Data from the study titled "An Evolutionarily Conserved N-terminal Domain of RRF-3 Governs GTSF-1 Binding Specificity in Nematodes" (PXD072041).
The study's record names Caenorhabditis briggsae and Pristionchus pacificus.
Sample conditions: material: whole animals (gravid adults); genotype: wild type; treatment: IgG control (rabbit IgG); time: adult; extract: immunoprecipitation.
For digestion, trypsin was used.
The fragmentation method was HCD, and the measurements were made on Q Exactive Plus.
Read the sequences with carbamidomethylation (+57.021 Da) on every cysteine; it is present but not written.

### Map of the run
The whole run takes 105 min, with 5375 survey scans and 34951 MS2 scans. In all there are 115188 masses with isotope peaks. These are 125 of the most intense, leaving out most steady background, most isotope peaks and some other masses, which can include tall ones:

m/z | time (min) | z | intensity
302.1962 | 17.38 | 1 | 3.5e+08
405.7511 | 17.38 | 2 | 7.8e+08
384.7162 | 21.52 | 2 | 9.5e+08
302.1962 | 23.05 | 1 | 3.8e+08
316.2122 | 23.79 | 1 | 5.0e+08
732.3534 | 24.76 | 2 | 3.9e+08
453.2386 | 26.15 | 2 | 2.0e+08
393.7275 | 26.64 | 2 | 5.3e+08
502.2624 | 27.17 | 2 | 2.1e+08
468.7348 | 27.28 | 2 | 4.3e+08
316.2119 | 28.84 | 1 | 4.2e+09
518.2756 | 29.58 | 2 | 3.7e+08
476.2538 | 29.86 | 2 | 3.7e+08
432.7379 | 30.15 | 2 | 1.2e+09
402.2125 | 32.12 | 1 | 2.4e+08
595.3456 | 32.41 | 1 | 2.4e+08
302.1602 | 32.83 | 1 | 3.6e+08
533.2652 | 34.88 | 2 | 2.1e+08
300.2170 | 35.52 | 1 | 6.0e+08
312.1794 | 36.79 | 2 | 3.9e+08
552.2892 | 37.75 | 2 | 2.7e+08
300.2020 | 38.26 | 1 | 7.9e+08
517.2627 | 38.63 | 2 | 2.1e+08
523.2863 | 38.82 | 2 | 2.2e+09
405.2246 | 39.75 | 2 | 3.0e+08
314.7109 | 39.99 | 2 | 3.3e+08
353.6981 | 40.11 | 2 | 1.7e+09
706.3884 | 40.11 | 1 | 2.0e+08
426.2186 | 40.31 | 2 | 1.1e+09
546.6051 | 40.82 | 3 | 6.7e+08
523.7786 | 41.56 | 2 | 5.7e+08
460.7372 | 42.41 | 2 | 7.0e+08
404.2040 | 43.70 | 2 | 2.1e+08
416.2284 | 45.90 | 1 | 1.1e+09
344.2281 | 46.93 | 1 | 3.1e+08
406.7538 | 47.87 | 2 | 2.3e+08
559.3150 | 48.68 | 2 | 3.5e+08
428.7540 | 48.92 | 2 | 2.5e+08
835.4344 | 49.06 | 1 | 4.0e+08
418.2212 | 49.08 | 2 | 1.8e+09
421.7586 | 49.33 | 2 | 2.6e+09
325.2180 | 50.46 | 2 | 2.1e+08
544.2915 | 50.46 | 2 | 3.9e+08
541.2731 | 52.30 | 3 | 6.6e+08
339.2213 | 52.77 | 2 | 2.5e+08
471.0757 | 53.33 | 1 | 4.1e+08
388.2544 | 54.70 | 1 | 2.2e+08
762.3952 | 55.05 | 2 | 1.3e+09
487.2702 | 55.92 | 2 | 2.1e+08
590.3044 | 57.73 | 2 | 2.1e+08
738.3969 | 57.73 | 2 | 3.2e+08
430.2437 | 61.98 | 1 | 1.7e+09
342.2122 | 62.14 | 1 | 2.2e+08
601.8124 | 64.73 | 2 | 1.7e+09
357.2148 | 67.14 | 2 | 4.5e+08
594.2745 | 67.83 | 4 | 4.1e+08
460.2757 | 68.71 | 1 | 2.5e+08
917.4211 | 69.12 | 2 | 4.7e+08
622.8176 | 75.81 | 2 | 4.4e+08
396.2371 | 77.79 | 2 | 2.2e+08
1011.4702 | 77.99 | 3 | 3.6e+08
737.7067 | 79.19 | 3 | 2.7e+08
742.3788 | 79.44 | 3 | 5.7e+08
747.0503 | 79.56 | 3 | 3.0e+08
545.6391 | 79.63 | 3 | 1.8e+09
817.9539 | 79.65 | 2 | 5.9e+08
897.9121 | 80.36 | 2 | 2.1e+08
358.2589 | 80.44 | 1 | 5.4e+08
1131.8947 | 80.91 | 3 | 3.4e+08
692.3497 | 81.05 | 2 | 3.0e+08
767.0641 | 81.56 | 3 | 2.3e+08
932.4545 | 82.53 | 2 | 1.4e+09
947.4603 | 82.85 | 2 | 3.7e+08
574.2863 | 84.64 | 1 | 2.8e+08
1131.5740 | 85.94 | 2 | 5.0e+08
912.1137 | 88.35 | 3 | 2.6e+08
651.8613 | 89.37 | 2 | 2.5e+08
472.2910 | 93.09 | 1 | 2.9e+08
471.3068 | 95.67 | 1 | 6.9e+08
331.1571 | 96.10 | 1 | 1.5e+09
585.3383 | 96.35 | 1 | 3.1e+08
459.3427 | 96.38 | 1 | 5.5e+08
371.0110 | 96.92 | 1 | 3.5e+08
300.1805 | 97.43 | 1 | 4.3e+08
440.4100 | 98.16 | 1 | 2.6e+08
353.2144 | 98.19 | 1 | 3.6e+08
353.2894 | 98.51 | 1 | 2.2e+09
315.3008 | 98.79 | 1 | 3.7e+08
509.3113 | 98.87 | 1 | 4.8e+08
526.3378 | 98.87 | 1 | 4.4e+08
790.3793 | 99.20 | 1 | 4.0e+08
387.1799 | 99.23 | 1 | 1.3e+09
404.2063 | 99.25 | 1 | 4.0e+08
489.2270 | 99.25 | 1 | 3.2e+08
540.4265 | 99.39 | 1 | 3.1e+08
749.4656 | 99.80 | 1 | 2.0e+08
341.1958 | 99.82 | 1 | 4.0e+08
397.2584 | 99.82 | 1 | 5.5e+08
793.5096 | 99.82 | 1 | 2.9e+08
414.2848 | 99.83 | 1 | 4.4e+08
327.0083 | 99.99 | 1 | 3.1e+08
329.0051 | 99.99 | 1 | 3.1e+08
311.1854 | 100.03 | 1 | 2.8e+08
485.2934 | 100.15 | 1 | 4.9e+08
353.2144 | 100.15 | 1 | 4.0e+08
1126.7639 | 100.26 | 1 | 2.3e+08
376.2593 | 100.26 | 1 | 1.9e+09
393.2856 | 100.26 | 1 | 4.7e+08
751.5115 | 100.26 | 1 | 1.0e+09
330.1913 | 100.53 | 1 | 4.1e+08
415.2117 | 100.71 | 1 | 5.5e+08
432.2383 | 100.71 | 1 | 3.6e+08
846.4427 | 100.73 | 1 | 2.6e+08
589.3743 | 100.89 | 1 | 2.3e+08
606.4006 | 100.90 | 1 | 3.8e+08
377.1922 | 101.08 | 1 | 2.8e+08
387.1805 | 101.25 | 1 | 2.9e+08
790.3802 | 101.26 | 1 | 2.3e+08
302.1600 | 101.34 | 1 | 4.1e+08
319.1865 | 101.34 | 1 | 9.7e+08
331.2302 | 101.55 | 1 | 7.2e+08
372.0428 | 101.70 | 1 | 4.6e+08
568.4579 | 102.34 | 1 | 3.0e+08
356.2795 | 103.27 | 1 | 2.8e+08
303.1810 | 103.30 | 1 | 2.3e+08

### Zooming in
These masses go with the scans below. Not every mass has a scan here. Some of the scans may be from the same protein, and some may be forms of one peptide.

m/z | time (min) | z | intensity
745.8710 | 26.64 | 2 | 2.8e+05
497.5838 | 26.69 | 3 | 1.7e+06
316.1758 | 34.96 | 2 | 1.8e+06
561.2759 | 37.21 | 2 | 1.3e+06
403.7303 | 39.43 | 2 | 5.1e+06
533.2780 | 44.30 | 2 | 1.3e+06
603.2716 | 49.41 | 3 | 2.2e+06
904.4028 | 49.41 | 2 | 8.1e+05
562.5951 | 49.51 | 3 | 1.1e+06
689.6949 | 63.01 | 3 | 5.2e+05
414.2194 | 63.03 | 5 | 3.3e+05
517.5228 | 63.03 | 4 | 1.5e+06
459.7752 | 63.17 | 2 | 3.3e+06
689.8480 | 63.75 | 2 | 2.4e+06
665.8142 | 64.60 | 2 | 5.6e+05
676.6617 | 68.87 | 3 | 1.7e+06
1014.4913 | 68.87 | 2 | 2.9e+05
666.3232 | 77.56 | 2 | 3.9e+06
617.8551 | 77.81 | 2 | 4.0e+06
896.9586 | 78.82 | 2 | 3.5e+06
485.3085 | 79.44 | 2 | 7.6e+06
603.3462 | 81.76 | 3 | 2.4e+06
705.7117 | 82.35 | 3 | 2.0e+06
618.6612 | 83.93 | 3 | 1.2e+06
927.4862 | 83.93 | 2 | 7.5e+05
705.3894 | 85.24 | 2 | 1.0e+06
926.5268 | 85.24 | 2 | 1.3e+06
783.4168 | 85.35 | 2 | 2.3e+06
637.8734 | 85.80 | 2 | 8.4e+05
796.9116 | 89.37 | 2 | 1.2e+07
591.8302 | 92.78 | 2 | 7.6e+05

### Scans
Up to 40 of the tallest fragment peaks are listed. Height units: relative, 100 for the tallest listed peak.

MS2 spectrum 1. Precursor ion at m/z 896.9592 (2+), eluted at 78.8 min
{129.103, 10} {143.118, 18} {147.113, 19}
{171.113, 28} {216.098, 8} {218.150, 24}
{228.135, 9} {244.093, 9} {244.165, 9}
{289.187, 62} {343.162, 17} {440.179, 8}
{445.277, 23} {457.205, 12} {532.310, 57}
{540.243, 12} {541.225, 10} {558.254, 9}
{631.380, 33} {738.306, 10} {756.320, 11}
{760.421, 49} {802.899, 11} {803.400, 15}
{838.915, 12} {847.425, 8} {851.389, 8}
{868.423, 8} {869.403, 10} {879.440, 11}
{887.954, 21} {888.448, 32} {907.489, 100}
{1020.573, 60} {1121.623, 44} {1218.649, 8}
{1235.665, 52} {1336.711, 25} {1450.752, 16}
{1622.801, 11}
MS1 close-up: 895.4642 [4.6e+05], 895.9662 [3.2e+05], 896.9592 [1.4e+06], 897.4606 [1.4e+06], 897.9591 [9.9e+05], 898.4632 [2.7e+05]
Suggested sequence: VAGDNTNTLFEVSGVAAK 0.99
From: 39S ribosomal protein L28, mitochondrial (WBGene00106943, A0A2A6D0H0, Pristionchus pacificus)
Fragment matches: {"907.489": "y9", "289.187": "y3", "1020.573": "y10", "532.310": "y6", "1235.665": "y12", "760.421": "y8", "1121.623": "y11", "631.380": "y7", "888.448": "prec-NH3++", "171.113": "b2", "1336.711": "y13", "218.150": "y2", "445.277": "y5", "887.954": "prec-H2O++", "147.113": "y1", "143.118": "a2", "343.162": "b4", "1450.752": "y14", "803.400": "y16-NH3++", "457.205": "b5", "540.243": "b6-H2O", "838.915": "y17-NH3++", "1622.801": "y16", "756.320": "b8-NH3", "802.899": "y16-H2O++", "541.225": "b6-NH3", "129.103": "y1-H2O", "869.403": "b9-NH3", "244.093": "internal AGD", "228.135": "b3", "558.254": "b6", "847.425": "y17++", "1218.649": "y12-NH3", "216.098": "internal NT", "440.179": "b5-NH3", "868.423": "b9-H2O"}

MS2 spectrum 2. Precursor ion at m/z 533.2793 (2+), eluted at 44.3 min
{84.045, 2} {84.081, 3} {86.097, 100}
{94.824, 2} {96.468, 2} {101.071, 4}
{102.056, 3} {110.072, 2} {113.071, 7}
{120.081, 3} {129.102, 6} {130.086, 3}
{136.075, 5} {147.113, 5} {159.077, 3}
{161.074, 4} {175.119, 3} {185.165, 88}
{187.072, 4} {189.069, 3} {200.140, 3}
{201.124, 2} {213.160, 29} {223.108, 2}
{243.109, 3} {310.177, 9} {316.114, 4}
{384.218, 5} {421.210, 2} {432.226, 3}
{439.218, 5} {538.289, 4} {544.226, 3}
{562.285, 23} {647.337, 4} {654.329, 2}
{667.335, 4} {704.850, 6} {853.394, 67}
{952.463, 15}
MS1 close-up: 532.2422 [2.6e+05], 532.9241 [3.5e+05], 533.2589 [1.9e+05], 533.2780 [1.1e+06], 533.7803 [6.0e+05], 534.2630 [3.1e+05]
Suggested sequence: IVGEEVEYK 0.99
From: Unc-95 (WBGene00094740, A0A454XMA0, Pristionchus pacificus)
Fragment matches: {"86.097": "imm L/I", "185.165": "a2", "853.394": "y7", "213.160": "b2", "952.463": "y8", "310.177": "y2", "129.102": "y1-H2O", "147.113": "y1", "439.218": "y3", "136.075": "imm Y", "187.072": "internal GE", "316.114": "internal GEE", "667.335": "y5", "538.289": "y4", "84.081": "imm K-NH3", "102.056": "imm E", "130.086": "y1-NH3", "159.077": "internal GE-CO", "421.210": "y3-H2O", "84.045": "imm E-H2O"}

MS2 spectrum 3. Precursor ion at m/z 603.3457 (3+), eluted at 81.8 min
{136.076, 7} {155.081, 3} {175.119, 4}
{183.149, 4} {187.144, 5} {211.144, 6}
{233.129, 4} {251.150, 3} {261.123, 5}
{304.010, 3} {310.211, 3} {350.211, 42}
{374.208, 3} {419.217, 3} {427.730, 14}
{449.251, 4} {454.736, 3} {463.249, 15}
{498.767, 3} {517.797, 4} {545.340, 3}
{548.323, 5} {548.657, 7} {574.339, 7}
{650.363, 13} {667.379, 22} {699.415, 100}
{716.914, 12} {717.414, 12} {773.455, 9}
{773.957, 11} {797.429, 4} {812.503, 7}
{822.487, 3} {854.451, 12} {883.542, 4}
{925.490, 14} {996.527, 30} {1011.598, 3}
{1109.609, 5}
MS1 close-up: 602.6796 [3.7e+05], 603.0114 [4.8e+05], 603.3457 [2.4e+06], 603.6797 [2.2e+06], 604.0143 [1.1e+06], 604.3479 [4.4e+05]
Suggested sequence: LHVSNVFGAALPGAVTVR 0.98
From: 39S ribosomal protein L28, mitochondrial (WBGene00106943, A0A2A6D0H0, Pristionchus pacificus)
Fragment matches: {"699.415": "y7", "350.211": "y7++", "996.527": "b10", "463.249": "b9++", "925.490": "b9", "427.730": "b8++", "650.363": "b6", "854.451": "b8", "812.503": "y8", "211.144": "internal LP", "1109.609": "b11", "883.542": "y9", "183.149": "internal LP-CO", "175.119": "y1", "797.429": "b7", "419.217": "b8-NH3++", "251.150": "b2", "545.340": "y5", "1011.598": "y11", "155.081": "internal PG", "454.736": "b9-NH3++", "498.767": "b10++"}

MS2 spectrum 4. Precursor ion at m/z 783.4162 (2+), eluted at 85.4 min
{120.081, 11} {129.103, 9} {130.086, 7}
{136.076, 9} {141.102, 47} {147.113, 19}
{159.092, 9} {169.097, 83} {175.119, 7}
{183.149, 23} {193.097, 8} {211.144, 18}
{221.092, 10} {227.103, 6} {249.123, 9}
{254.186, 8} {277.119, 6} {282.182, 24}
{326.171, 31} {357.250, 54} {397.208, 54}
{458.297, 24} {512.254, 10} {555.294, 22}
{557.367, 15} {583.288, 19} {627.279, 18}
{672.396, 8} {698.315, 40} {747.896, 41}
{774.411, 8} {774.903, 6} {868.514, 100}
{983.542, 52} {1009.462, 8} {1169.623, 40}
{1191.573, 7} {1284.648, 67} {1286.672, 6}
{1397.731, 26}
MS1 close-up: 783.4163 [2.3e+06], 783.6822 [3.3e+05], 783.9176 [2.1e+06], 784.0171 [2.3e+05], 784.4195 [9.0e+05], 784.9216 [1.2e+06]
Suggested sequence: APIDWDPVDVTPIK 0.99
From: Isocitrate dehydrogenase [NAD] subunit, mitochondrial (WBGene00278357, A0A2A6CCQ7, Pristionchus pacificus)
Fragment matches: {"868.514": "y8", "169.097": "b2", "1284.648": "y11", "357.250": "y3", "397.208": "b4", "983.542": "y9", "141.102": "a2", "747.896": "y13++", "698.315": "b6", "1169.623": "y10", "326.171": "internal PID", "1397.731": "y12", "458.297": "y4", "282.182": "b3", "183.149": "internal PI-CO", "555.294": "a5", "147.113": "y1", "583.288": "b5", "627.279": "internal PIDWD", "211.144": "internal PI", "557.367": "y5", "512.254": "internal PIDW", "129.103": "y1-H2O", "159.092": "imm W", "774.411": "prec-H2O++", "254.186": "a3", "672.396": "y6", "1009.462": "b9", "130.086": "y1-NH3", "1191.573": "b11-H2O", "774.903": "prec-NH3++"}

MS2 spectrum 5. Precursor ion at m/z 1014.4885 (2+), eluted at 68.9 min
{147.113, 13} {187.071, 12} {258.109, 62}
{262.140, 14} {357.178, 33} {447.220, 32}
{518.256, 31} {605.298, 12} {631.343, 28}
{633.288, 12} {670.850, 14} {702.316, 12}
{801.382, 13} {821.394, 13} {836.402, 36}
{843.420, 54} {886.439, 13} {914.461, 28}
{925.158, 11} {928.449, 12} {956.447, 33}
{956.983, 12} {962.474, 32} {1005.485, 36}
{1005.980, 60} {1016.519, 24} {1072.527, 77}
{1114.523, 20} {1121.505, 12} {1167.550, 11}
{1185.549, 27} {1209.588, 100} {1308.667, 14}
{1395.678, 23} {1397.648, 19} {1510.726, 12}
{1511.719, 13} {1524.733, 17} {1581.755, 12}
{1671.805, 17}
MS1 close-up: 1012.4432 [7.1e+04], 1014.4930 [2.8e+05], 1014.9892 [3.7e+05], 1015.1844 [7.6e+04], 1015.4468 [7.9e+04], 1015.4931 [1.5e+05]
Suggested sequence: DAAVFESVHGTAPDIAGQDK 0.99
From: Isocitrate dehydrogenase [NAD] subunit, mitochondrial (WBGene00278357, A0A2A6CCQ7, Pristionchus pacificus)
Fragment matches: {"1209.588": "y12", "1072.527": "y11", "258.109": "b3", "1005.980": "prec-NH3++", "843.420": "y8", "1005.485": "prec-H2O++", "836.402": "y16++", "956.447": "b9", "357.178": "b4", "447.220": "y4", "518.256": "y5", "631.343": "y6", "914.461": "y9", "1185.549": "b12", "1395.678": "y14", "1114.523": "b11", "1397.648": "b14", "1524.733": "y15", "1671.805": "y16", "1308.667": "y13", "262.140": "y2", "801.382": "b8-H2O", "1511.719": "b15 M+1", "147.113": "y1", "633.288": "b6", "956.983": "y19++", "1581.755": "b16", "605.298": "y12++", "1510.726": "b15", "702.316": "b7-H2O", "928.449": "a9", "187.071": "b2", "1167.550": "b12-H2O"}

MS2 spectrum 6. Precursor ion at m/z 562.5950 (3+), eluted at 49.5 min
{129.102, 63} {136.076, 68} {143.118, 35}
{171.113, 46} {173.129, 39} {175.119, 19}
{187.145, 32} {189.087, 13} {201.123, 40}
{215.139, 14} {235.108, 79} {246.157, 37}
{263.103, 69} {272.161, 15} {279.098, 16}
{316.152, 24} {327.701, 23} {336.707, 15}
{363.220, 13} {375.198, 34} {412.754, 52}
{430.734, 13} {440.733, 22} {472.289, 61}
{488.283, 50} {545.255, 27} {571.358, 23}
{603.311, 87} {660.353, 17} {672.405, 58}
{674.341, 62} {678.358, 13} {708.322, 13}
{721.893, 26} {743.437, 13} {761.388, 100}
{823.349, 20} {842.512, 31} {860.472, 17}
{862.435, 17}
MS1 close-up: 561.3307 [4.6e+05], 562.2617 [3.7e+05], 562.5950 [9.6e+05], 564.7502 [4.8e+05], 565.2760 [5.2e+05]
Suggested sequence: SKDDVYDTSADLEAR picked at isotope +1 0.99
From: Rme-2 (WBGene00109458, A0A2A6BAV3, Pristionchus pacificus)
Fragment matches: {"761.388": "y7", "603.311": "y5", "136.076": "imm Y", "674.341": "y6", "488.283": "y4", "246.157": "y2", "375.198": "y3", "545.255": "b5", "823.349": "b7", "175.119": "y1", "862.435": "y8", "708.322": "b6"}

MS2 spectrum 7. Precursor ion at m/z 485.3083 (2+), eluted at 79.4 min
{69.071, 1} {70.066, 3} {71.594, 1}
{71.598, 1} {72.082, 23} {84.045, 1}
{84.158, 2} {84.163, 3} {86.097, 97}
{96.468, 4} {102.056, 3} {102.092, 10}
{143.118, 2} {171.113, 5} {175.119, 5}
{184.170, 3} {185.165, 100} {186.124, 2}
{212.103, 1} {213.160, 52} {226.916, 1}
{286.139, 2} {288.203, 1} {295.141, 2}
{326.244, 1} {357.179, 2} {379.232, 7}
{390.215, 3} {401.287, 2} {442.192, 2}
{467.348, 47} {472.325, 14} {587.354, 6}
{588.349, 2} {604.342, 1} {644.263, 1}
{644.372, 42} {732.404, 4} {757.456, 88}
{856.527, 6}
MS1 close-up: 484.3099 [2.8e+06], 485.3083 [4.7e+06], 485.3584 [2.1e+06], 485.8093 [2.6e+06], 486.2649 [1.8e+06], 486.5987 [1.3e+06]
Suggested sequence: LVIGDALIR 0.99
From: 39S ribosomal protein L28, mitochondrial (WBGene00106943, A0A2A6D0H0, Pristionchus pacificus)
Fragment matches: {"185.165": "a2", "86.097": "imm L/I", "757.456": "y7", "213.160": "b2", "644.372": "y6", "72.082": "imm V", "472.325": "y4", "379.232": "y7++", "587.354": "y5", "856.527": "y8", "171.113": "internal IG", "175.119": "y1", "401.287": "y3", "143.118": "internal IG-CO", "286.139": "internal IGD", "357.179": "internal IGDA", "288.203": "y2", "326.244": "b3"}

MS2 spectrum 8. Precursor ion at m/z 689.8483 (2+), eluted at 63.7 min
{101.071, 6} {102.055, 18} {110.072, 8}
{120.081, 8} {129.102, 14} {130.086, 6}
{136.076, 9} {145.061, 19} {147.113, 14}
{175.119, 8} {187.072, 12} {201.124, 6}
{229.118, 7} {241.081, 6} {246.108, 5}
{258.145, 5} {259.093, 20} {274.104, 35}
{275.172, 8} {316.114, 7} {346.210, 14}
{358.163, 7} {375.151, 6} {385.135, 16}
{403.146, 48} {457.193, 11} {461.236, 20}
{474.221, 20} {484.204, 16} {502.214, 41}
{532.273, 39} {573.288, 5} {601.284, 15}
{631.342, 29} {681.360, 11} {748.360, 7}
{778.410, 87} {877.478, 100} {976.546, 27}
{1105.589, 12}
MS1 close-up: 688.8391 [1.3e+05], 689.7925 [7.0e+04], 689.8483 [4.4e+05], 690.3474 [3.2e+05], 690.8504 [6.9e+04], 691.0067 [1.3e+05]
Suggested sequence: SGEEVVFVADAQK 0.99
From: 39S ribosomal protein L28, mitochondrial (WBGene00106943, A0A2A6D0H0, Pristionchus pacificus)
Fragment matches: {"877.478": "y8", "778.410": "y7", "403.146": "b4", "502.214": "b5", "532.273": "y5", "274.104": "b3", "631.342": "y6", "976.546": "y9", "259.093": "internal EE", "461.236": "y4", "474.221": "a5", "145.061": "b2", "102.055": "imm E", "484.204": "b5-H2O", "385.135": "b4-H2O", "601.284": "b6", "129.102": "y1-H2O", "346.210": "y3", "147.113": "y1", "187.072": "internal GE", "1105.589": "y10", "120.081": "imm F", "275.172": "y2", "316.114": "internal GEE", "229.118": "internal EV", "358.163": "internal EEV", "375.151": "a4", "130.086": "y1-NH3", "201.124": "internal EV-CO", "241.081": "internal EE-H2O", "101.071": "imm Q", "573.288": "a6", "246.108": "a3", "258.145": "y2-NH3"}

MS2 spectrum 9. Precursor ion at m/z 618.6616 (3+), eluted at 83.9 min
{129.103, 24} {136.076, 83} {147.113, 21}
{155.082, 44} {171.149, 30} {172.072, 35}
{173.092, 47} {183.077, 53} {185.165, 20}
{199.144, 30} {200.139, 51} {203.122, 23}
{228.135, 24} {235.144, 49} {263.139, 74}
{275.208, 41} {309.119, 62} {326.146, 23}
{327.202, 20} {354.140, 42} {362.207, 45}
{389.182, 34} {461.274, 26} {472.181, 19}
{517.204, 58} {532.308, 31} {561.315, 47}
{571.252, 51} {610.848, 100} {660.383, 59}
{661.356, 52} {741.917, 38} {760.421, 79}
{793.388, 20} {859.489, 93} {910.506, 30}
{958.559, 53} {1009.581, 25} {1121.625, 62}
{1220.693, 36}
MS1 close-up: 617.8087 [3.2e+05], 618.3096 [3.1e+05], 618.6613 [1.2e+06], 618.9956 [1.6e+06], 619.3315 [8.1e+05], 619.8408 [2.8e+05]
Suggested sequence: EAGNYVVYVVVEAADKK 0.99
From: 39S ribosomal protein L28, mitochondrial (WBGene00106943, A0A2A6D0H0, Pristionchus pacificus)
Fragment matches: {"610.848": "y11++", "859.489": "y8", "136.076": "imm Y", "760.421": "y7", "263.139": "internal YV", "1121.625": "y10", "660.383": "y12++", "517.204": "b5-H2O", "958.559": "y9", "183.077": "b2-H2O", "661.356": "y6", "235.144": "internal YV-CO", "173.092": "a2", "561.315": "y10++", "362.207": "internal YVV", "354.140": "b4-H2O", "275.208": "y2", "741.917": "y13++", "1220.693": "y11", "172.072": "internal GN", "532.308": "y5", "171.149": "internal VV-CO", "199.144": "internal VV", "461.274": "y4", "129.103": "y1-H2O", "147.113": "y1"}

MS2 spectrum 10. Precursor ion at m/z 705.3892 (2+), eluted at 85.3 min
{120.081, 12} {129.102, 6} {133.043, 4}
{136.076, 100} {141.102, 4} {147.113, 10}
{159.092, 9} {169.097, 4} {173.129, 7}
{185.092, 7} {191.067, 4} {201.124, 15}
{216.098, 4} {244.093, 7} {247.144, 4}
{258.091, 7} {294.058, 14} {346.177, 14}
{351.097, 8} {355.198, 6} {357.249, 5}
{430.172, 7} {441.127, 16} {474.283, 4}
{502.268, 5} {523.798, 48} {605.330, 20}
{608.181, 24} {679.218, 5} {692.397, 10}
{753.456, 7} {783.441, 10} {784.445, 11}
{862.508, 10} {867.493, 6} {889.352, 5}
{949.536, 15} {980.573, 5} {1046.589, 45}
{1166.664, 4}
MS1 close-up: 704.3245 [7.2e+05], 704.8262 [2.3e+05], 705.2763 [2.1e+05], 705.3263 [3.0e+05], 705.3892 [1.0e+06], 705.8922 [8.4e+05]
Suggested sequence: LSYPSGIAFDVIK 0.99
From: Rme-2 (WBGene00109458, A0A2A6BAV3, Pristionchus pacificus)
Fragment matches: {"136.076": "imm Y", "523.798": "y10++", "1046.589": "y10", "605.330": "y11++", "201.124": "b2", "949.536": "y9", "346.177": "b3-H2O", "120.081": "imm F", "147.113": "y1", "862.508": "y8", "692.397": "y6", "173.129": "a2", "185.092": "internal PS", "355.198": "internal PSGI", "129.102": "y1-H2O"}

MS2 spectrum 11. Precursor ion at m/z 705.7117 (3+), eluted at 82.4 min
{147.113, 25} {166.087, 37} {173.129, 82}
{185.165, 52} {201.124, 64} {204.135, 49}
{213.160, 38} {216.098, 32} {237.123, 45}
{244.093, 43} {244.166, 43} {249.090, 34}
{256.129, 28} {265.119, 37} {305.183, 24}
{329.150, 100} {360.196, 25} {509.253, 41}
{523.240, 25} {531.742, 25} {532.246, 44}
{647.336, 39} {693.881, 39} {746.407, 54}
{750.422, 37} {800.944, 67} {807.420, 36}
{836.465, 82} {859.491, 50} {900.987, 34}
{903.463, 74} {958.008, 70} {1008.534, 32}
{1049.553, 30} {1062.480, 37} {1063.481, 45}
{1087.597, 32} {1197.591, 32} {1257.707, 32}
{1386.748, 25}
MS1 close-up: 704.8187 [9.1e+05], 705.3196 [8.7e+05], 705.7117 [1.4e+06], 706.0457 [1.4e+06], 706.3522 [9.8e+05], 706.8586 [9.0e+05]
Suggested sequence: VTNEATIEGLEVIVADKEGK 0.99
From: 39S ribosomal protein L28, mitochondrial (WBGene00106943, A0A2A6D0H0, Pristionchus pacificus)
Fragment matches: {"836.465": "y16++", "173.129": "a2", "958.008": "y18++", "800.944": "y15++", "201.124": "b2", "746.407": "y7", "185.165": "internal VI-CO", "859.491": "y8", "204.135": "y2", "244.093": "internal NE", "693.881": "y13++", "647.336": "y6", "213.160": "internal VI", "750.422": "y14++", "900.987": "y17++", "1008.534": "y19++", "1087.597": "y10", "216.098": "internal TN", "1257.707": "y12", "147.113": "y1", "1386.748": "y13"}

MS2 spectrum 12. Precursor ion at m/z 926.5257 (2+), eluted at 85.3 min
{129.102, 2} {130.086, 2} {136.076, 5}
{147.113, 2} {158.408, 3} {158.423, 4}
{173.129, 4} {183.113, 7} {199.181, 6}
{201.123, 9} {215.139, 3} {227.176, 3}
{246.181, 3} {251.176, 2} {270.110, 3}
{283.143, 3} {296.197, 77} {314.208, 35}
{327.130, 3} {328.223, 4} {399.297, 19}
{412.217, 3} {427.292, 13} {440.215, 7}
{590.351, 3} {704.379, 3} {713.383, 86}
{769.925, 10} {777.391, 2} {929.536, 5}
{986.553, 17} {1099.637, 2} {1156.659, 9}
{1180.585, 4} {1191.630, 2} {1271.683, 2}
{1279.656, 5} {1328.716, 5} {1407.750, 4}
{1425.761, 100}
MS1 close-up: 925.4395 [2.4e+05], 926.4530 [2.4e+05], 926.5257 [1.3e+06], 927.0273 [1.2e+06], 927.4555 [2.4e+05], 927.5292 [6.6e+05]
Suggested sequence: VTLIPGDGIGPEISSAVVK 0.99
From: Isocitrate dehydrogenase [NAD] subunit, mitochondrial (WBGene00278357, A0A2A6CCQ7, Pristionchus pacificus)
Fragment matches: {"1425.761": "y15", "713.383": "y15++", "296.197": "b3-H2O", "314.208": "b3", "399.297": "a4", "986.553": "y10", "427.292": "b4", "769.925": "y16++", "1156.659": "y12", "201.123": "b2", "440.215": "internal PGDGI", "183.113": "b2-H2O", "199.181": "internal LI-CO", "929.536": "y9", "1328.716": "y14", "1407.750": "y15-H2O", "328.223": "y3-NH3", "173.129": "a2", "704.379": "y15-H2O++", "590.351": "y6", "270.110": "internal PGD", "227.176": "internal LI", "327.130": "internal PGDG", "215.139": "internal TL", "246.181": "y2", "1099.637": "y11", "147.113": "y1", "129.102": "y1-H2O", "1271.683": "y13", "130.086": "y1-NH3"}

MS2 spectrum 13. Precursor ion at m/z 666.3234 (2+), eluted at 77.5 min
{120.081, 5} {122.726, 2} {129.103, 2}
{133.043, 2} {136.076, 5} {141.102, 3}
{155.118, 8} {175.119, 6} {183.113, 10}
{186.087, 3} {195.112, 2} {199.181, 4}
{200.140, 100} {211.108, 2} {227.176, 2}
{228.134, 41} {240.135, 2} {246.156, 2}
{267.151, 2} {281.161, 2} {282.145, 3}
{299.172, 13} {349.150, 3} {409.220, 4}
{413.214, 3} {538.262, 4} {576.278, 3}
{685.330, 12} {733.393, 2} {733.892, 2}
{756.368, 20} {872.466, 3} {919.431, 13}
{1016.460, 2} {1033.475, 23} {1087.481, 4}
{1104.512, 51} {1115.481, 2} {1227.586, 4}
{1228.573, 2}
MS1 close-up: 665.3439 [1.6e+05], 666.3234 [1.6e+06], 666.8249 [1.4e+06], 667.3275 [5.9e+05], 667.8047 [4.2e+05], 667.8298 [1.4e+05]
Suggested sequence: NIANYAFEYAR 0.99
From: Isocitrate dehydrogenase [NAD] subunit, mitochondrial (WBGene00278357, A0A2A6CCQ7, Pristionchus pacificus)
Fragment matches: {"200.140": "a2", "1104.512": "y9", "228.134": "b2", "1033.475": "y8", "756.368": "y6", "919.431": "y7", "299.172": "b3", "685.330": "y5", "175.119": "y1", "120.081": "imm F", "136.076": "imm Y", "409.220": "y3", "1087.481": "y9-NH3", "538.262": "y4", "186.087": "internal AN", "413.214": "b4", "576.278": "b5", "349.150": "internal ANY", "282.145": "b3-NH3", "246.156": "y2", "281.161": "b3-H2O", "211.108": "b2-NH3"}

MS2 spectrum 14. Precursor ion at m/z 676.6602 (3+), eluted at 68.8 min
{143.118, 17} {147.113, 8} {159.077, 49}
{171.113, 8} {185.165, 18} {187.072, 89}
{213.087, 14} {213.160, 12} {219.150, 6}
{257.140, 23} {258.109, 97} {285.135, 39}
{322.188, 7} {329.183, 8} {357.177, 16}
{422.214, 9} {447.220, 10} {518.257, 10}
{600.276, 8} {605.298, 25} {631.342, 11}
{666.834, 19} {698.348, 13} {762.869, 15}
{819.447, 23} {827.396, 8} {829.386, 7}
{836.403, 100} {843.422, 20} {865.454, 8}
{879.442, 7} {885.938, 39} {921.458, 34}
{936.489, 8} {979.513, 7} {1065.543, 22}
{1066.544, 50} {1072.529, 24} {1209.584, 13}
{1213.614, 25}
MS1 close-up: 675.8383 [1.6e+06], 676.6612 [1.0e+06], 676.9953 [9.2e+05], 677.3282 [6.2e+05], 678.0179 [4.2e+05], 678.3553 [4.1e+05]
Same neutral mass as scan 5, in a different charge state and at about the same time. Shared peaks include that scan's y4, y5, y6, y8, y11, y12, y12++ and y16++.
Suggested sequence: DAAVFESVHGTAPDIAGQDK 0.99
From: Isocitrate dehydrogenase [NAD] subunit, mitochondrial (WBGene00278357, A0A2A6CCQ7, Pristionchus pacificus)
Fragment matches: {"836.403": "y16++", "258.109": "b3", "187.072": "b2", "159.077": "a2", "885.938": "y17++", "921.458": "y18++", "605.298": "y12++", "1072.529": "y11", "843.422": "y8", "143.118": "internal AV-CO", "357.177": "b4", "762.869": "y15++", "213.087": "internal PD", "1209.584": "y12", "698.348": "y14++", "631.342": "y6", "518.257": "y5", "447.220": "y4", "422.214": "y8++", "147.113": "y1", "171.113": "internal AV", "827.396": "y16-H2O++", "329.183": "a4"}

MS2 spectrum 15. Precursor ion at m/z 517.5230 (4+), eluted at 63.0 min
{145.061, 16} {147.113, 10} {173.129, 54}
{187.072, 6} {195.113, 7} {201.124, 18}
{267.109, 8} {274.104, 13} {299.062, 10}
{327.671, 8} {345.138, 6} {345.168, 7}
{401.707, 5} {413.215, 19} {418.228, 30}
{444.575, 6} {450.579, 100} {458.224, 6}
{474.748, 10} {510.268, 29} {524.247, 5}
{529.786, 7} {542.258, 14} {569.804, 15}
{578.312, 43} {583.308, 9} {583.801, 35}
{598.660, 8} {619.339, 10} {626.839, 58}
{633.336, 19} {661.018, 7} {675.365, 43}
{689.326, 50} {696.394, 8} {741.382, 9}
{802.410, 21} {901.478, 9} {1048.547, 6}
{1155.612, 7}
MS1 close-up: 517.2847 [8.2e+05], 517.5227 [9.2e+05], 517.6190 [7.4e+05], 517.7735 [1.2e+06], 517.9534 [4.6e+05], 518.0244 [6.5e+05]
Suggested sequence: SGEALKPHQAFVIFEHEK 0.99
From: 39S ribosomal protein L28, mitochondrial (WBGene00106943, A0A2A6D0H0, Pristionchus pacificus)
Fragment matches: {"689.326": "y5", "583.801": "b11++", "510.268": "b10++", "802.410": "y6", "413.215": "y3", "633.336": "b12++", "145.061": "b2", "542.258": "y4", "274.104": "b3", "147.113": "y1", "474.748": "b9++", "741.382": "y12++", "901.478": "y7", "598.660": "y15+++", "345.168": "y5++", "1048.547": "y8", "345.138": "b4", "458.224": "b5", "524.247": "y4-H2O", "401.707": "y6++"}

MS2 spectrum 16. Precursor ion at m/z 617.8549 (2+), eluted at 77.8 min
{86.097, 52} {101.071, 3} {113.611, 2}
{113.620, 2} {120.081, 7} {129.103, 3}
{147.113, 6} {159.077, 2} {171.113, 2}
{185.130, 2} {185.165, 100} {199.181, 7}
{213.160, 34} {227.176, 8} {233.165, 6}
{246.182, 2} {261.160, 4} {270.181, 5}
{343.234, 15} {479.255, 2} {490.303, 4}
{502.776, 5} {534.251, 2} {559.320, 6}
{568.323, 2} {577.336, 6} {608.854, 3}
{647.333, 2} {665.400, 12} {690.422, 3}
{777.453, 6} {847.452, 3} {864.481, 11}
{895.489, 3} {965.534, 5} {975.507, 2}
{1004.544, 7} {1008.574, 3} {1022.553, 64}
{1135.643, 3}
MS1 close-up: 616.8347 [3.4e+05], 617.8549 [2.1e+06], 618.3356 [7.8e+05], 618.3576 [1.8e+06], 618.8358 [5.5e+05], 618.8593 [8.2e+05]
Suggested sequence: VIGTSSISFPVK 0.99
From: 39S ribosomal protein L28, mitochondrial (WBGene00106943, A0A2A6D0H0, Pristionchus pacificus)
Fragment matches: {"185.165": "a2", "1022.553": "y10", "86.097": "imm L/I", "213.160": "b2", "343.234": "y3", "864.481": "y8", "1004.544": "y10-H2O", "120.081": "imm F", "559.320": "y5-H2O", "147.113": "y1", "777.453": "y7", "577.336": "y5", "270.181": "b3", "965.534": "y9", "502.776": "y10-H2O++", "490.303": "y4", "847.452": "y8-NH3", "608.854": "prec-H2O++", "1135.643": "y11", "690.422": "y6", "129.103": "y1-H2O", "568.323": "y11++", "246.182": "y2", "159.077": "internal GT", "171.113": "internal IG"}

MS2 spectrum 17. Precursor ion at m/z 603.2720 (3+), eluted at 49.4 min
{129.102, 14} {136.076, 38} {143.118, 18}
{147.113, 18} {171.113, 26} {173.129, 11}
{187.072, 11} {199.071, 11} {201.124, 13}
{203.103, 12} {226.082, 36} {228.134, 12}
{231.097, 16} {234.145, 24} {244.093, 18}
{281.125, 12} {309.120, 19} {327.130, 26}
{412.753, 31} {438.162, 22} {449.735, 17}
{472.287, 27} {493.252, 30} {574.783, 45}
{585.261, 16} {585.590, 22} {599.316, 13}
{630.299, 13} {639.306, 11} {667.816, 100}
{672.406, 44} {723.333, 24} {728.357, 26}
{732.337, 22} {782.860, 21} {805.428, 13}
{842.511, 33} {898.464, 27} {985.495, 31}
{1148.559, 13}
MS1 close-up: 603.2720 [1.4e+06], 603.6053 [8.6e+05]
Suggested sequence: ENTEGEYSGIEHEVSK 0.99
From: Isocitrate dehydrogenase [NAD] subunit, mitochondrial (WBGene00278357, A0A2A6CCQ7, Pristionchus pacificus)
Fragment matches: {"667.816": "y12++", "574.783": "y10++", "136.076": "imm Y", "226.082": "b2-H2O", "985.495": "y9", "493.252": "y9++", "898.464": "y8", "327.130": "b3-H2O", "171.113": "internal GI", "728.357": "y6", "234.145": "y2", "723.333": "y13-H2O++", "732.337": "y13++", "782.860": "y14++", "244.093": "b2", "147.113": "y1", "143.118": "internal GI-CO", "449.735": "y8++", "231.097": "internal TE", "129.102": "y1-H2O", "630.299": "y11-H2O++", "1148.559": "y10", "599.316": "y5", "203.103": "internal TE-CO", "187.072": "internal EG", "639.306": "y11++"}

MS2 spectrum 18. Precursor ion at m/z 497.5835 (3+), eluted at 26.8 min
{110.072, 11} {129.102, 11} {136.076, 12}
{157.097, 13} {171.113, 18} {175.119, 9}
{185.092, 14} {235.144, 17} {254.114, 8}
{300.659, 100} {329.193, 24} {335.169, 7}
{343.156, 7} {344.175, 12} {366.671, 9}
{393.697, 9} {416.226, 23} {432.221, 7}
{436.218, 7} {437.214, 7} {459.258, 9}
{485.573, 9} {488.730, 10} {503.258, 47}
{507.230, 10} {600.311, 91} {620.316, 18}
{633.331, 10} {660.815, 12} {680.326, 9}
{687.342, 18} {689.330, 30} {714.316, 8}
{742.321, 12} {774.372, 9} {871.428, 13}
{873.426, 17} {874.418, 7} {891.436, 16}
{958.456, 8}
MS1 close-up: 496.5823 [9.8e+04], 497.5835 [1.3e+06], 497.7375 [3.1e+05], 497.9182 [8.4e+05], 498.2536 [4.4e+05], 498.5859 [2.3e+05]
Suggested sequence: LGPQHSPSSPSSPGR 0.99
From: Unc-108 protein (WBGene00113195, A0A2A6BK94, Pristionchus pacificus)
Fragment matches: {"300.659": "y6++", "600.311": "y6", "503.258": "y5", "689.330": "y14++", "329.193": "y3", "416.226": "y4", "171.113": "b2", "620.316": "b6", "687.342": "y7", "873.426": "b9-H2O", "891.436": "b9", "185.092": "internal SP", "871.428": "y9", "157.097": "internal SP-CO", "344.175": "y7++", "660.815": "y13++", "110.072": "imm H", "680.326": "y14-H2O++", "393.697": "b8-H2O++", "774.372": "y8", "175.119": "y1", "958.456": "y10", "436.218": "y9++", "437.214": "b9-H2O++", "335.169": "y7-H2O++"}

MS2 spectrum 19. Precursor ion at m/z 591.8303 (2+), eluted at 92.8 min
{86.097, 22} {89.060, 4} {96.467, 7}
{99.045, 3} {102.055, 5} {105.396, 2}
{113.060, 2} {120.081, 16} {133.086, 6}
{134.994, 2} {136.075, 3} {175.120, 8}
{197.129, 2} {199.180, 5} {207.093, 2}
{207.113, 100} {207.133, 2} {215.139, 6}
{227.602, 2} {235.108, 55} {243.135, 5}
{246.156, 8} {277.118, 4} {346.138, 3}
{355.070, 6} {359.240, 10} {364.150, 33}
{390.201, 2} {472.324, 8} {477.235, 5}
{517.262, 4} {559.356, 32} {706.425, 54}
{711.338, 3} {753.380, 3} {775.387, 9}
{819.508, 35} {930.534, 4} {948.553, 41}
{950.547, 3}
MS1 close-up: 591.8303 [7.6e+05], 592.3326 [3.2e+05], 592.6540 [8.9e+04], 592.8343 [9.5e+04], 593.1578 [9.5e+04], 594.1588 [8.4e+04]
Suggested sequence: SFELFSLLAR 0.99
From: 26S proteasome non-ATPase regulatory subunit 5 (WBGene00109423, A0A2A6D3J4, Pristionchus pacificus)
Fragment matches: {"207.113": "a2", "235.108": "b2", "706.425": "y6", "948.553": "y8", "819.508": "y7", "364.150": "b3", "559.356": "y5", "86.097": "imm L/I", "120.081": "imm F", "359.240": "y3", "175.120": "y1", "246.156": "y2", "472.324": "y4", "215.139": "internal EL-CO", "102.055": "imm E", "477.235": "b4", "243.135": "internal EL", "277.118": "internal FE", "930.534": "y8-H2O", "711.338": "b6", "346.138": "b3-H2O", "390.201": "internal FEL"}

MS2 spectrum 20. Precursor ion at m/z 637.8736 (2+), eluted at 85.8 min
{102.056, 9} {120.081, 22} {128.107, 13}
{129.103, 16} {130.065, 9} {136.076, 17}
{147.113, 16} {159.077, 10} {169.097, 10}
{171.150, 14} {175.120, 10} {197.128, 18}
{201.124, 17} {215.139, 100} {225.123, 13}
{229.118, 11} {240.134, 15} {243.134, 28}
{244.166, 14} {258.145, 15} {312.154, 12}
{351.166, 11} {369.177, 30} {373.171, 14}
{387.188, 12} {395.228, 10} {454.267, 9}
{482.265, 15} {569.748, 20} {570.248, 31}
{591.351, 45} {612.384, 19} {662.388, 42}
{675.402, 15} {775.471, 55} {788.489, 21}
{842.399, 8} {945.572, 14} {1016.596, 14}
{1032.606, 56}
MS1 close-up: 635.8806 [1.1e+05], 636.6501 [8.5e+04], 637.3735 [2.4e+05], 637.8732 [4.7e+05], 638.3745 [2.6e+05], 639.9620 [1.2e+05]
Suggested sequence: EISGLLAPVFTK 0.99
From: 26S proteasome non-ATPase regulatory subunit 5 (WBGene00109423, A0A2A6D3J4, Pristionchus pacificus)
Fragment matches: {"215.139": "a2", "1032.606": "y10", "775.471": "y7", "591.351": "y5", "662.388": "y6", "369.177": "b4-H2O", "243.134": "b2", "120.081": "imm F", "197.128": "internal PV", "201.124": "internal IS", "147.113": "y1", "129.103": "y1-H2O", "258.145": "internal ISG", "240.134": "internal ISG-H2O", "482.265": "b5-H2O", "945.572": "y9", "225.123": "b2-H2O", "312.154": "b3-H2O", "387.188": "b4", "395.228": "y3", "169.097": "internal AP", "102.056": "a1"}

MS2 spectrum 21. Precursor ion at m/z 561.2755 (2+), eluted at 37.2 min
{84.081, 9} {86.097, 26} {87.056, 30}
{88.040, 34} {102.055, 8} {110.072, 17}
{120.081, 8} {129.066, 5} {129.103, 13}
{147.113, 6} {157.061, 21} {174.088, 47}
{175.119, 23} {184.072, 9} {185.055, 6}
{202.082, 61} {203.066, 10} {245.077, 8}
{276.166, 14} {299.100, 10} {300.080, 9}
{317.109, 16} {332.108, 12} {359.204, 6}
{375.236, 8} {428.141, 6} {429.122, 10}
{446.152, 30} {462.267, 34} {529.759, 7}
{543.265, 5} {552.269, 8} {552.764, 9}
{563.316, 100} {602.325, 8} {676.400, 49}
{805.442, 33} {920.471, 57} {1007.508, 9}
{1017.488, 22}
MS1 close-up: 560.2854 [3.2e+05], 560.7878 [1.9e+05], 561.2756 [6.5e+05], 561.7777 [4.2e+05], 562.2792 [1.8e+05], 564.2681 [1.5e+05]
Suggested sequence: NSDEITSVTR 0.99
From: Rme-2 (WBGene00109458, A0A2A6BAV3, Pristionchus pacificus)
Fragment matches: {"563.316": "y5", "202.082": "b2", "920.471": "y8", "676.400": "y6", "174.088": "a2", "88.040": "imm D", "462.267": "y4", "805.442": "y7", "87.056": "a1", "446.152": "b4", "86.097": "imm L/I", "175.119": "y1", "317.109": "b3", "276.166": "y2", "332.108": "internal SDE", "299.100": "b3-H2O", "203.066": "internal SD", "429.122": "b4-NH3", "184.072": "b2-H2O", "552.764": "prec-NH3++", "300.080": "b3-NH3", "1007.508": "y9", "102.055": "imm E", "552.269": "prec-H2O++", "245.077": "internal DE", "375.236": "y3", "428.141": "b4-H2O", "185.055": "b2-NH3"}

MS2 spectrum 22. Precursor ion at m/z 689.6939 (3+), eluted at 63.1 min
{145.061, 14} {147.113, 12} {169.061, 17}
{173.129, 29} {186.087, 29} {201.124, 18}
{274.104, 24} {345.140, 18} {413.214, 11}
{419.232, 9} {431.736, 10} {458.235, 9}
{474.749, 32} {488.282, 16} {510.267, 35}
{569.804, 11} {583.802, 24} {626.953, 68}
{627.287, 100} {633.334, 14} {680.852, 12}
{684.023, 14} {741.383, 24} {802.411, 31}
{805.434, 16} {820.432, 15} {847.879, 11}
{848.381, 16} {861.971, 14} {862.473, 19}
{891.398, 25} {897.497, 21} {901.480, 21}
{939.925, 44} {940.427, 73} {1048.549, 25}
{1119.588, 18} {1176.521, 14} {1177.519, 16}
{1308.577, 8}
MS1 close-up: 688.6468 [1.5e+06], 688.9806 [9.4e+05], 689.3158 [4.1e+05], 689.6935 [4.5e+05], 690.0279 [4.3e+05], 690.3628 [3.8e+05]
The same neutral mass as scan 15, at another charge and at about the same time. The peaks in common include scan 15's b11++, b12++, y1, y3, y6, y7, y8 and y12++.
Suggested sequence: SGEALKPHQAFVIFEHEK 0.99
From: 39S ribosomal protein L28, mitochondrial (WBGene00106943, A0A2A6D0H0, Pristionchus pacificus)
Fragment matches: {"510.267": "b10++", "474.749": "b9++", "802.411": "y6", "1048.549": "y8", "274.104": "b3", "741.383": "y12++", "583.802": "b11++", "901.480": "y7", "897.497": "y15++", "862.473": "y14++ M+1", "345.140": "b4", "1119.588": "y9", "805.434": "y13++", "820.432": "b8", "684.023": "prec-NH3+++", "145.061": "b2", "861.971": "y14++", "633.334": "b12++", "147.113": "y1", "413.214": "y3"}

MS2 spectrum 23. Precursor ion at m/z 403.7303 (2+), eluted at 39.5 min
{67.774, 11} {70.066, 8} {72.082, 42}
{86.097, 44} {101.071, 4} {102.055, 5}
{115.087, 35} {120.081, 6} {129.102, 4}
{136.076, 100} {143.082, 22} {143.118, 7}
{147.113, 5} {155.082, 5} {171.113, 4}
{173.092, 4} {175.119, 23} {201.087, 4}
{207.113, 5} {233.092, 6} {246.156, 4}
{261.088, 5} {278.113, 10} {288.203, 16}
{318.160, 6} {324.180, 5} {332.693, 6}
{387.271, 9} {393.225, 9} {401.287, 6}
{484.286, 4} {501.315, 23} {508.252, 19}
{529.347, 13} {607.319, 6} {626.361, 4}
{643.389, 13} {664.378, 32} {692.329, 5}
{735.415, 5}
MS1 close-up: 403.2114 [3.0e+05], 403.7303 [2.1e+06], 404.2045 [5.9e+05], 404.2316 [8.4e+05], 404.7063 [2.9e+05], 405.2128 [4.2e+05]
Suggested sequence: AAYNVIR 0.95
From: 39S ribosomal protein L28, mitochondrial (WBGene00106943, A0A2A6D0H0, Pristionchus pacificus)
Fragment matches: {"136.076": "imm Y", "86.097": "imm L/I", "72.082": "imm V", "115.087": "a2", "664.378": "y5", "175.119": "y1", "501.315": "y4", "143.082": "b2", "288.203": "y2", "278.113": "internal YN", "387.271": "y3", "332.693": "y5++", "735.415": "y6", "324.180": "y5-NH3++", "484.286": "y4-NH3"}

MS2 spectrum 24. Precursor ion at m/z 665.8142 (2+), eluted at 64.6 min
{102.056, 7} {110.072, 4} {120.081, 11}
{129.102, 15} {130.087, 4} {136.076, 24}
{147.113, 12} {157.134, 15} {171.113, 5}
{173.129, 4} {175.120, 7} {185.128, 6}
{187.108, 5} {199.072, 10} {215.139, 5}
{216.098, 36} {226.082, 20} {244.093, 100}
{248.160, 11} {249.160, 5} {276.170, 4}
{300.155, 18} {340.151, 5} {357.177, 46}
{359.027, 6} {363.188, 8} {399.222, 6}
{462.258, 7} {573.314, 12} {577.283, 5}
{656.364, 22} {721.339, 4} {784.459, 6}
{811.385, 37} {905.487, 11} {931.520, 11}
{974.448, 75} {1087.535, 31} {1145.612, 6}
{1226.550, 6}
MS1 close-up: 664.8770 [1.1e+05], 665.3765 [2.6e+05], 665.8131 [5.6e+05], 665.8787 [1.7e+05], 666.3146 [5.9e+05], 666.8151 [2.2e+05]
Suggested sequence: NEIYFSDVDTK 0.99
From: Rme-2 (WBGene00109458, A0A2A6BAV3, Pristionchus pacificus)
Fragment matches: {"244.093": "b2", "974.448": "y8", "357.177": "b3", "811.385": "y7", "216.098": "a2", "1087.535": "y9", "136.076": "imm Y", "226.082": "b2-H2O", "129.102": "y1-H2O", "147.113": "y1", "120.081": "imm F", "248.160": "y2", "363.188": "y3", "102.056": "imm E", "462.258": "y4", "577.283": "y5", "340.151": "b3-NH3", "130.087": "y1-NH3"}

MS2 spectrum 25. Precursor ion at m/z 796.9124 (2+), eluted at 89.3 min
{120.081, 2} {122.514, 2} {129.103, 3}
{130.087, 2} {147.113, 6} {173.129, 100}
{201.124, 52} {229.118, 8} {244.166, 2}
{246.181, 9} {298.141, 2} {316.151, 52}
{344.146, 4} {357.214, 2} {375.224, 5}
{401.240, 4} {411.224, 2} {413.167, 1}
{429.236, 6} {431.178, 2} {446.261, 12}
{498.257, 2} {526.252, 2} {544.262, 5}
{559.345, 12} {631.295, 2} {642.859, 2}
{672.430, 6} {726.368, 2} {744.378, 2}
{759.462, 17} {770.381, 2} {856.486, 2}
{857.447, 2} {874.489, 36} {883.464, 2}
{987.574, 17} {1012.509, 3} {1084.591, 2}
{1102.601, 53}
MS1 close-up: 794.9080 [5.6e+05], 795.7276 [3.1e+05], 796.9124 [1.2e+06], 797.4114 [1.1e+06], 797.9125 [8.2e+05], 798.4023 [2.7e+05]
Suggested sequence: none found

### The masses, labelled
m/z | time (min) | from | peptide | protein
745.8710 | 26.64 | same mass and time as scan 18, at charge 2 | LGPQHSPSSPSSPGR | Unc-108 protein (A0A2A6BK94)
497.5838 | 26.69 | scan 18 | LGPQHSPSSPSSPGR | Unc-108 protein (A0A2A6BK94)
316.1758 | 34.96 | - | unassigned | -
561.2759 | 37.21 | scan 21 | NSDEITSVTR | Rme-2 (A0A2A6BAV3)
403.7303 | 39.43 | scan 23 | AAYNVIR | 39S ribosomal protein L28, mitochondrial (A0A2A6D0H0)
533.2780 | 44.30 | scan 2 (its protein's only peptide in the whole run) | IVGEEVEYK | Unc-95 (A0A454XMA0) (rests on one peptide)
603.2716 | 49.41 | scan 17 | ENTEGEYSGIEHEVSK | Isocitrate dehydrogenase [NAD] subunit, mitochondrial (A0A2A6CCQ7)
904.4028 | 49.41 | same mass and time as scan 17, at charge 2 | ENTEGEYSGIEHEVSK | Isocitrate dehydrogenase [NAD] subunit, mitochondrial (A0A2A6CCQ7)
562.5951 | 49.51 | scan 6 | SKDDVYDTSADLEAR picked at isotope +1 | Rme-2 (A0A2A6BAV3)
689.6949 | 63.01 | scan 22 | SGEALKPHQAFVIFEHEK | 39S ribosomal protein L28, mitochondrial (A0A2A6D0H0)
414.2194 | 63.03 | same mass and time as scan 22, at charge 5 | SGEALKPHQAFVIFEHEK | 39S ribosomal protein L28, mitochondrial (A0A2A6D0H0)
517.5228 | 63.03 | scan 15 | SGEALKPHQAFVIFEHEK | 39S ribosomal protein L28, mitochondrial (A0A2A6D0H0)
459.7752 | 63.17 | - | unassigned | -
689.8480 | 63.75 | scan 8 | SGEEVVFVADAQK | 39S ribosomal protein L28, mitochondrial (A0A2A6D0H0)
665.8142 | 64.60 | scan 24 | NEIYFSDVDTK | Rme-2 (A0A2A6BAV3)
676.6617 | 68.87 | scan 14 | DAAVFESVHGTAPDIAGQDK | Isocitrate dehydrogenase [NAD] subunit, mitochondrial (A0A2A6CCQ7)
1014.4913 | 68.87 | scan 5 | DAAVFESVHGTAPDIAGQDK | Isocitrate dehydrogenase [NAD] subunit, mitochondrial (A0A2A6CCQ7)
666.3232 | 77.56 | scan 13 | NIANYAFEYAR | Isocitrate dehydrogenase [NAD] subunit, mitochondrial (A0A2A6CCQ7)
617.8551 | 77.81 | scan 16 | VIGTSSISFPVK | 39S ribosomal protein L28, mitochondrial (A0A2A6D0H0)
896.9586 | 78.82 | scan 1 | VAGDNTNTLFEVSGVAAK | 39S ribosomal protein L28, mitochondrial (A0A2A6D0H0)
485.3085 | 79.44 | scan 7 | LVIGDALIR | 39S ribosomal protein L28, mitochondrial (A0A2A6D0H0)
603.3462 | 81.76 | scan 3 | LHVSNVFGAALPGAVTVR | 39S ribosomal protein L28, mitochondrial (A0A2A6D0H0)
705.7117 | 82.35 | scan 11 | VTNEATIEGLEVIVADKEGK | 39S ribosomal protein L28, mitochondrial (A0A2A6D0H0)
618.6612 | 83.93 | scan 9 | EAGNYVVYVVVEAADKK | 39S ribosomal protein L28, mitochondrial (A0A2A6D0H0)
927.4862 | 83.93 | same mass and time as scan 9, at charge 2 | EAGNYVVYVVVEAADKK | 39S ribosomal protein L28, mitochondrial (A0A2A6D0H0)
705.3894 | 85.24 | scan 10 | LSYPSGIAFDVIK | Rme-2 (A0A2A6BAV3)
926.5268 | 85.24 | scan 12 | VTLIPGDGIGPEISSAVVK | Isocitrate dehydrogenase [NAD] subunit, mitochondrial (A0A2A6CCQ7)
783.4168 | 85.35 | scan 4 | APIDWDPVDVTPIK | Isocitrate dehydrogenase [NAD] subunit, mitochondrial (A0A2A6CCQ7)
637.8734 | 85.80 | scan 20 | EISGLLAPVFTK | 26S proteasome non-ATPase regulatory subunit 5 (A0A2A6D3J4)
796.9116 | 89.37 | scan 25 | unassigned | -
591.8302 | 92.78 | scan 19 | SFELFSLLAR | 26S proteasome non-ATPase regulatory subunit 5 (A0A2A6D3J4)

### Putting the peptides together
- Scans 1, 3, 7, 8, 9, 11, 15, 16, 22 and 23: 9 peptides of 39S ribosomal protein L28, mitochondrial (WBGene00106943, A0A2A6D0H0, Pristionchus pacificus). These scans cover residues 250-256, 286-303, 323-389, 424-454 and 483-491 of its 1511 residues.
- Scans 4, 5, 12, 13, 14 and 17: 5 peptides of Isocitrate dehydrogenase [NAD] subunit, mitochondrial (WBGene00278357, A0A2A6CCQ7, Pristionchus pacificus). These scans cover residues 23-41, 48-61, 136-151, 167-177 and 270-289 of its 354 residues.
- Scans 6, 10, 21 and 24: 4 peptides of Rme-2 (WBGene00109458, A0A2A6BAV3, Pristionchus pacificus). These scans cover residues 591-614, 711-725 and 866-875 of its 1007 residues.
- Scans 19 and 20: 2 peptides of 26S proteasome non-ATPase regulatory subunit 5 (WBGene00109423, A0A2A6D3J4, Pristionchus pacificus). These scans cover residues 153-164 and 313-322 of its 945 residues.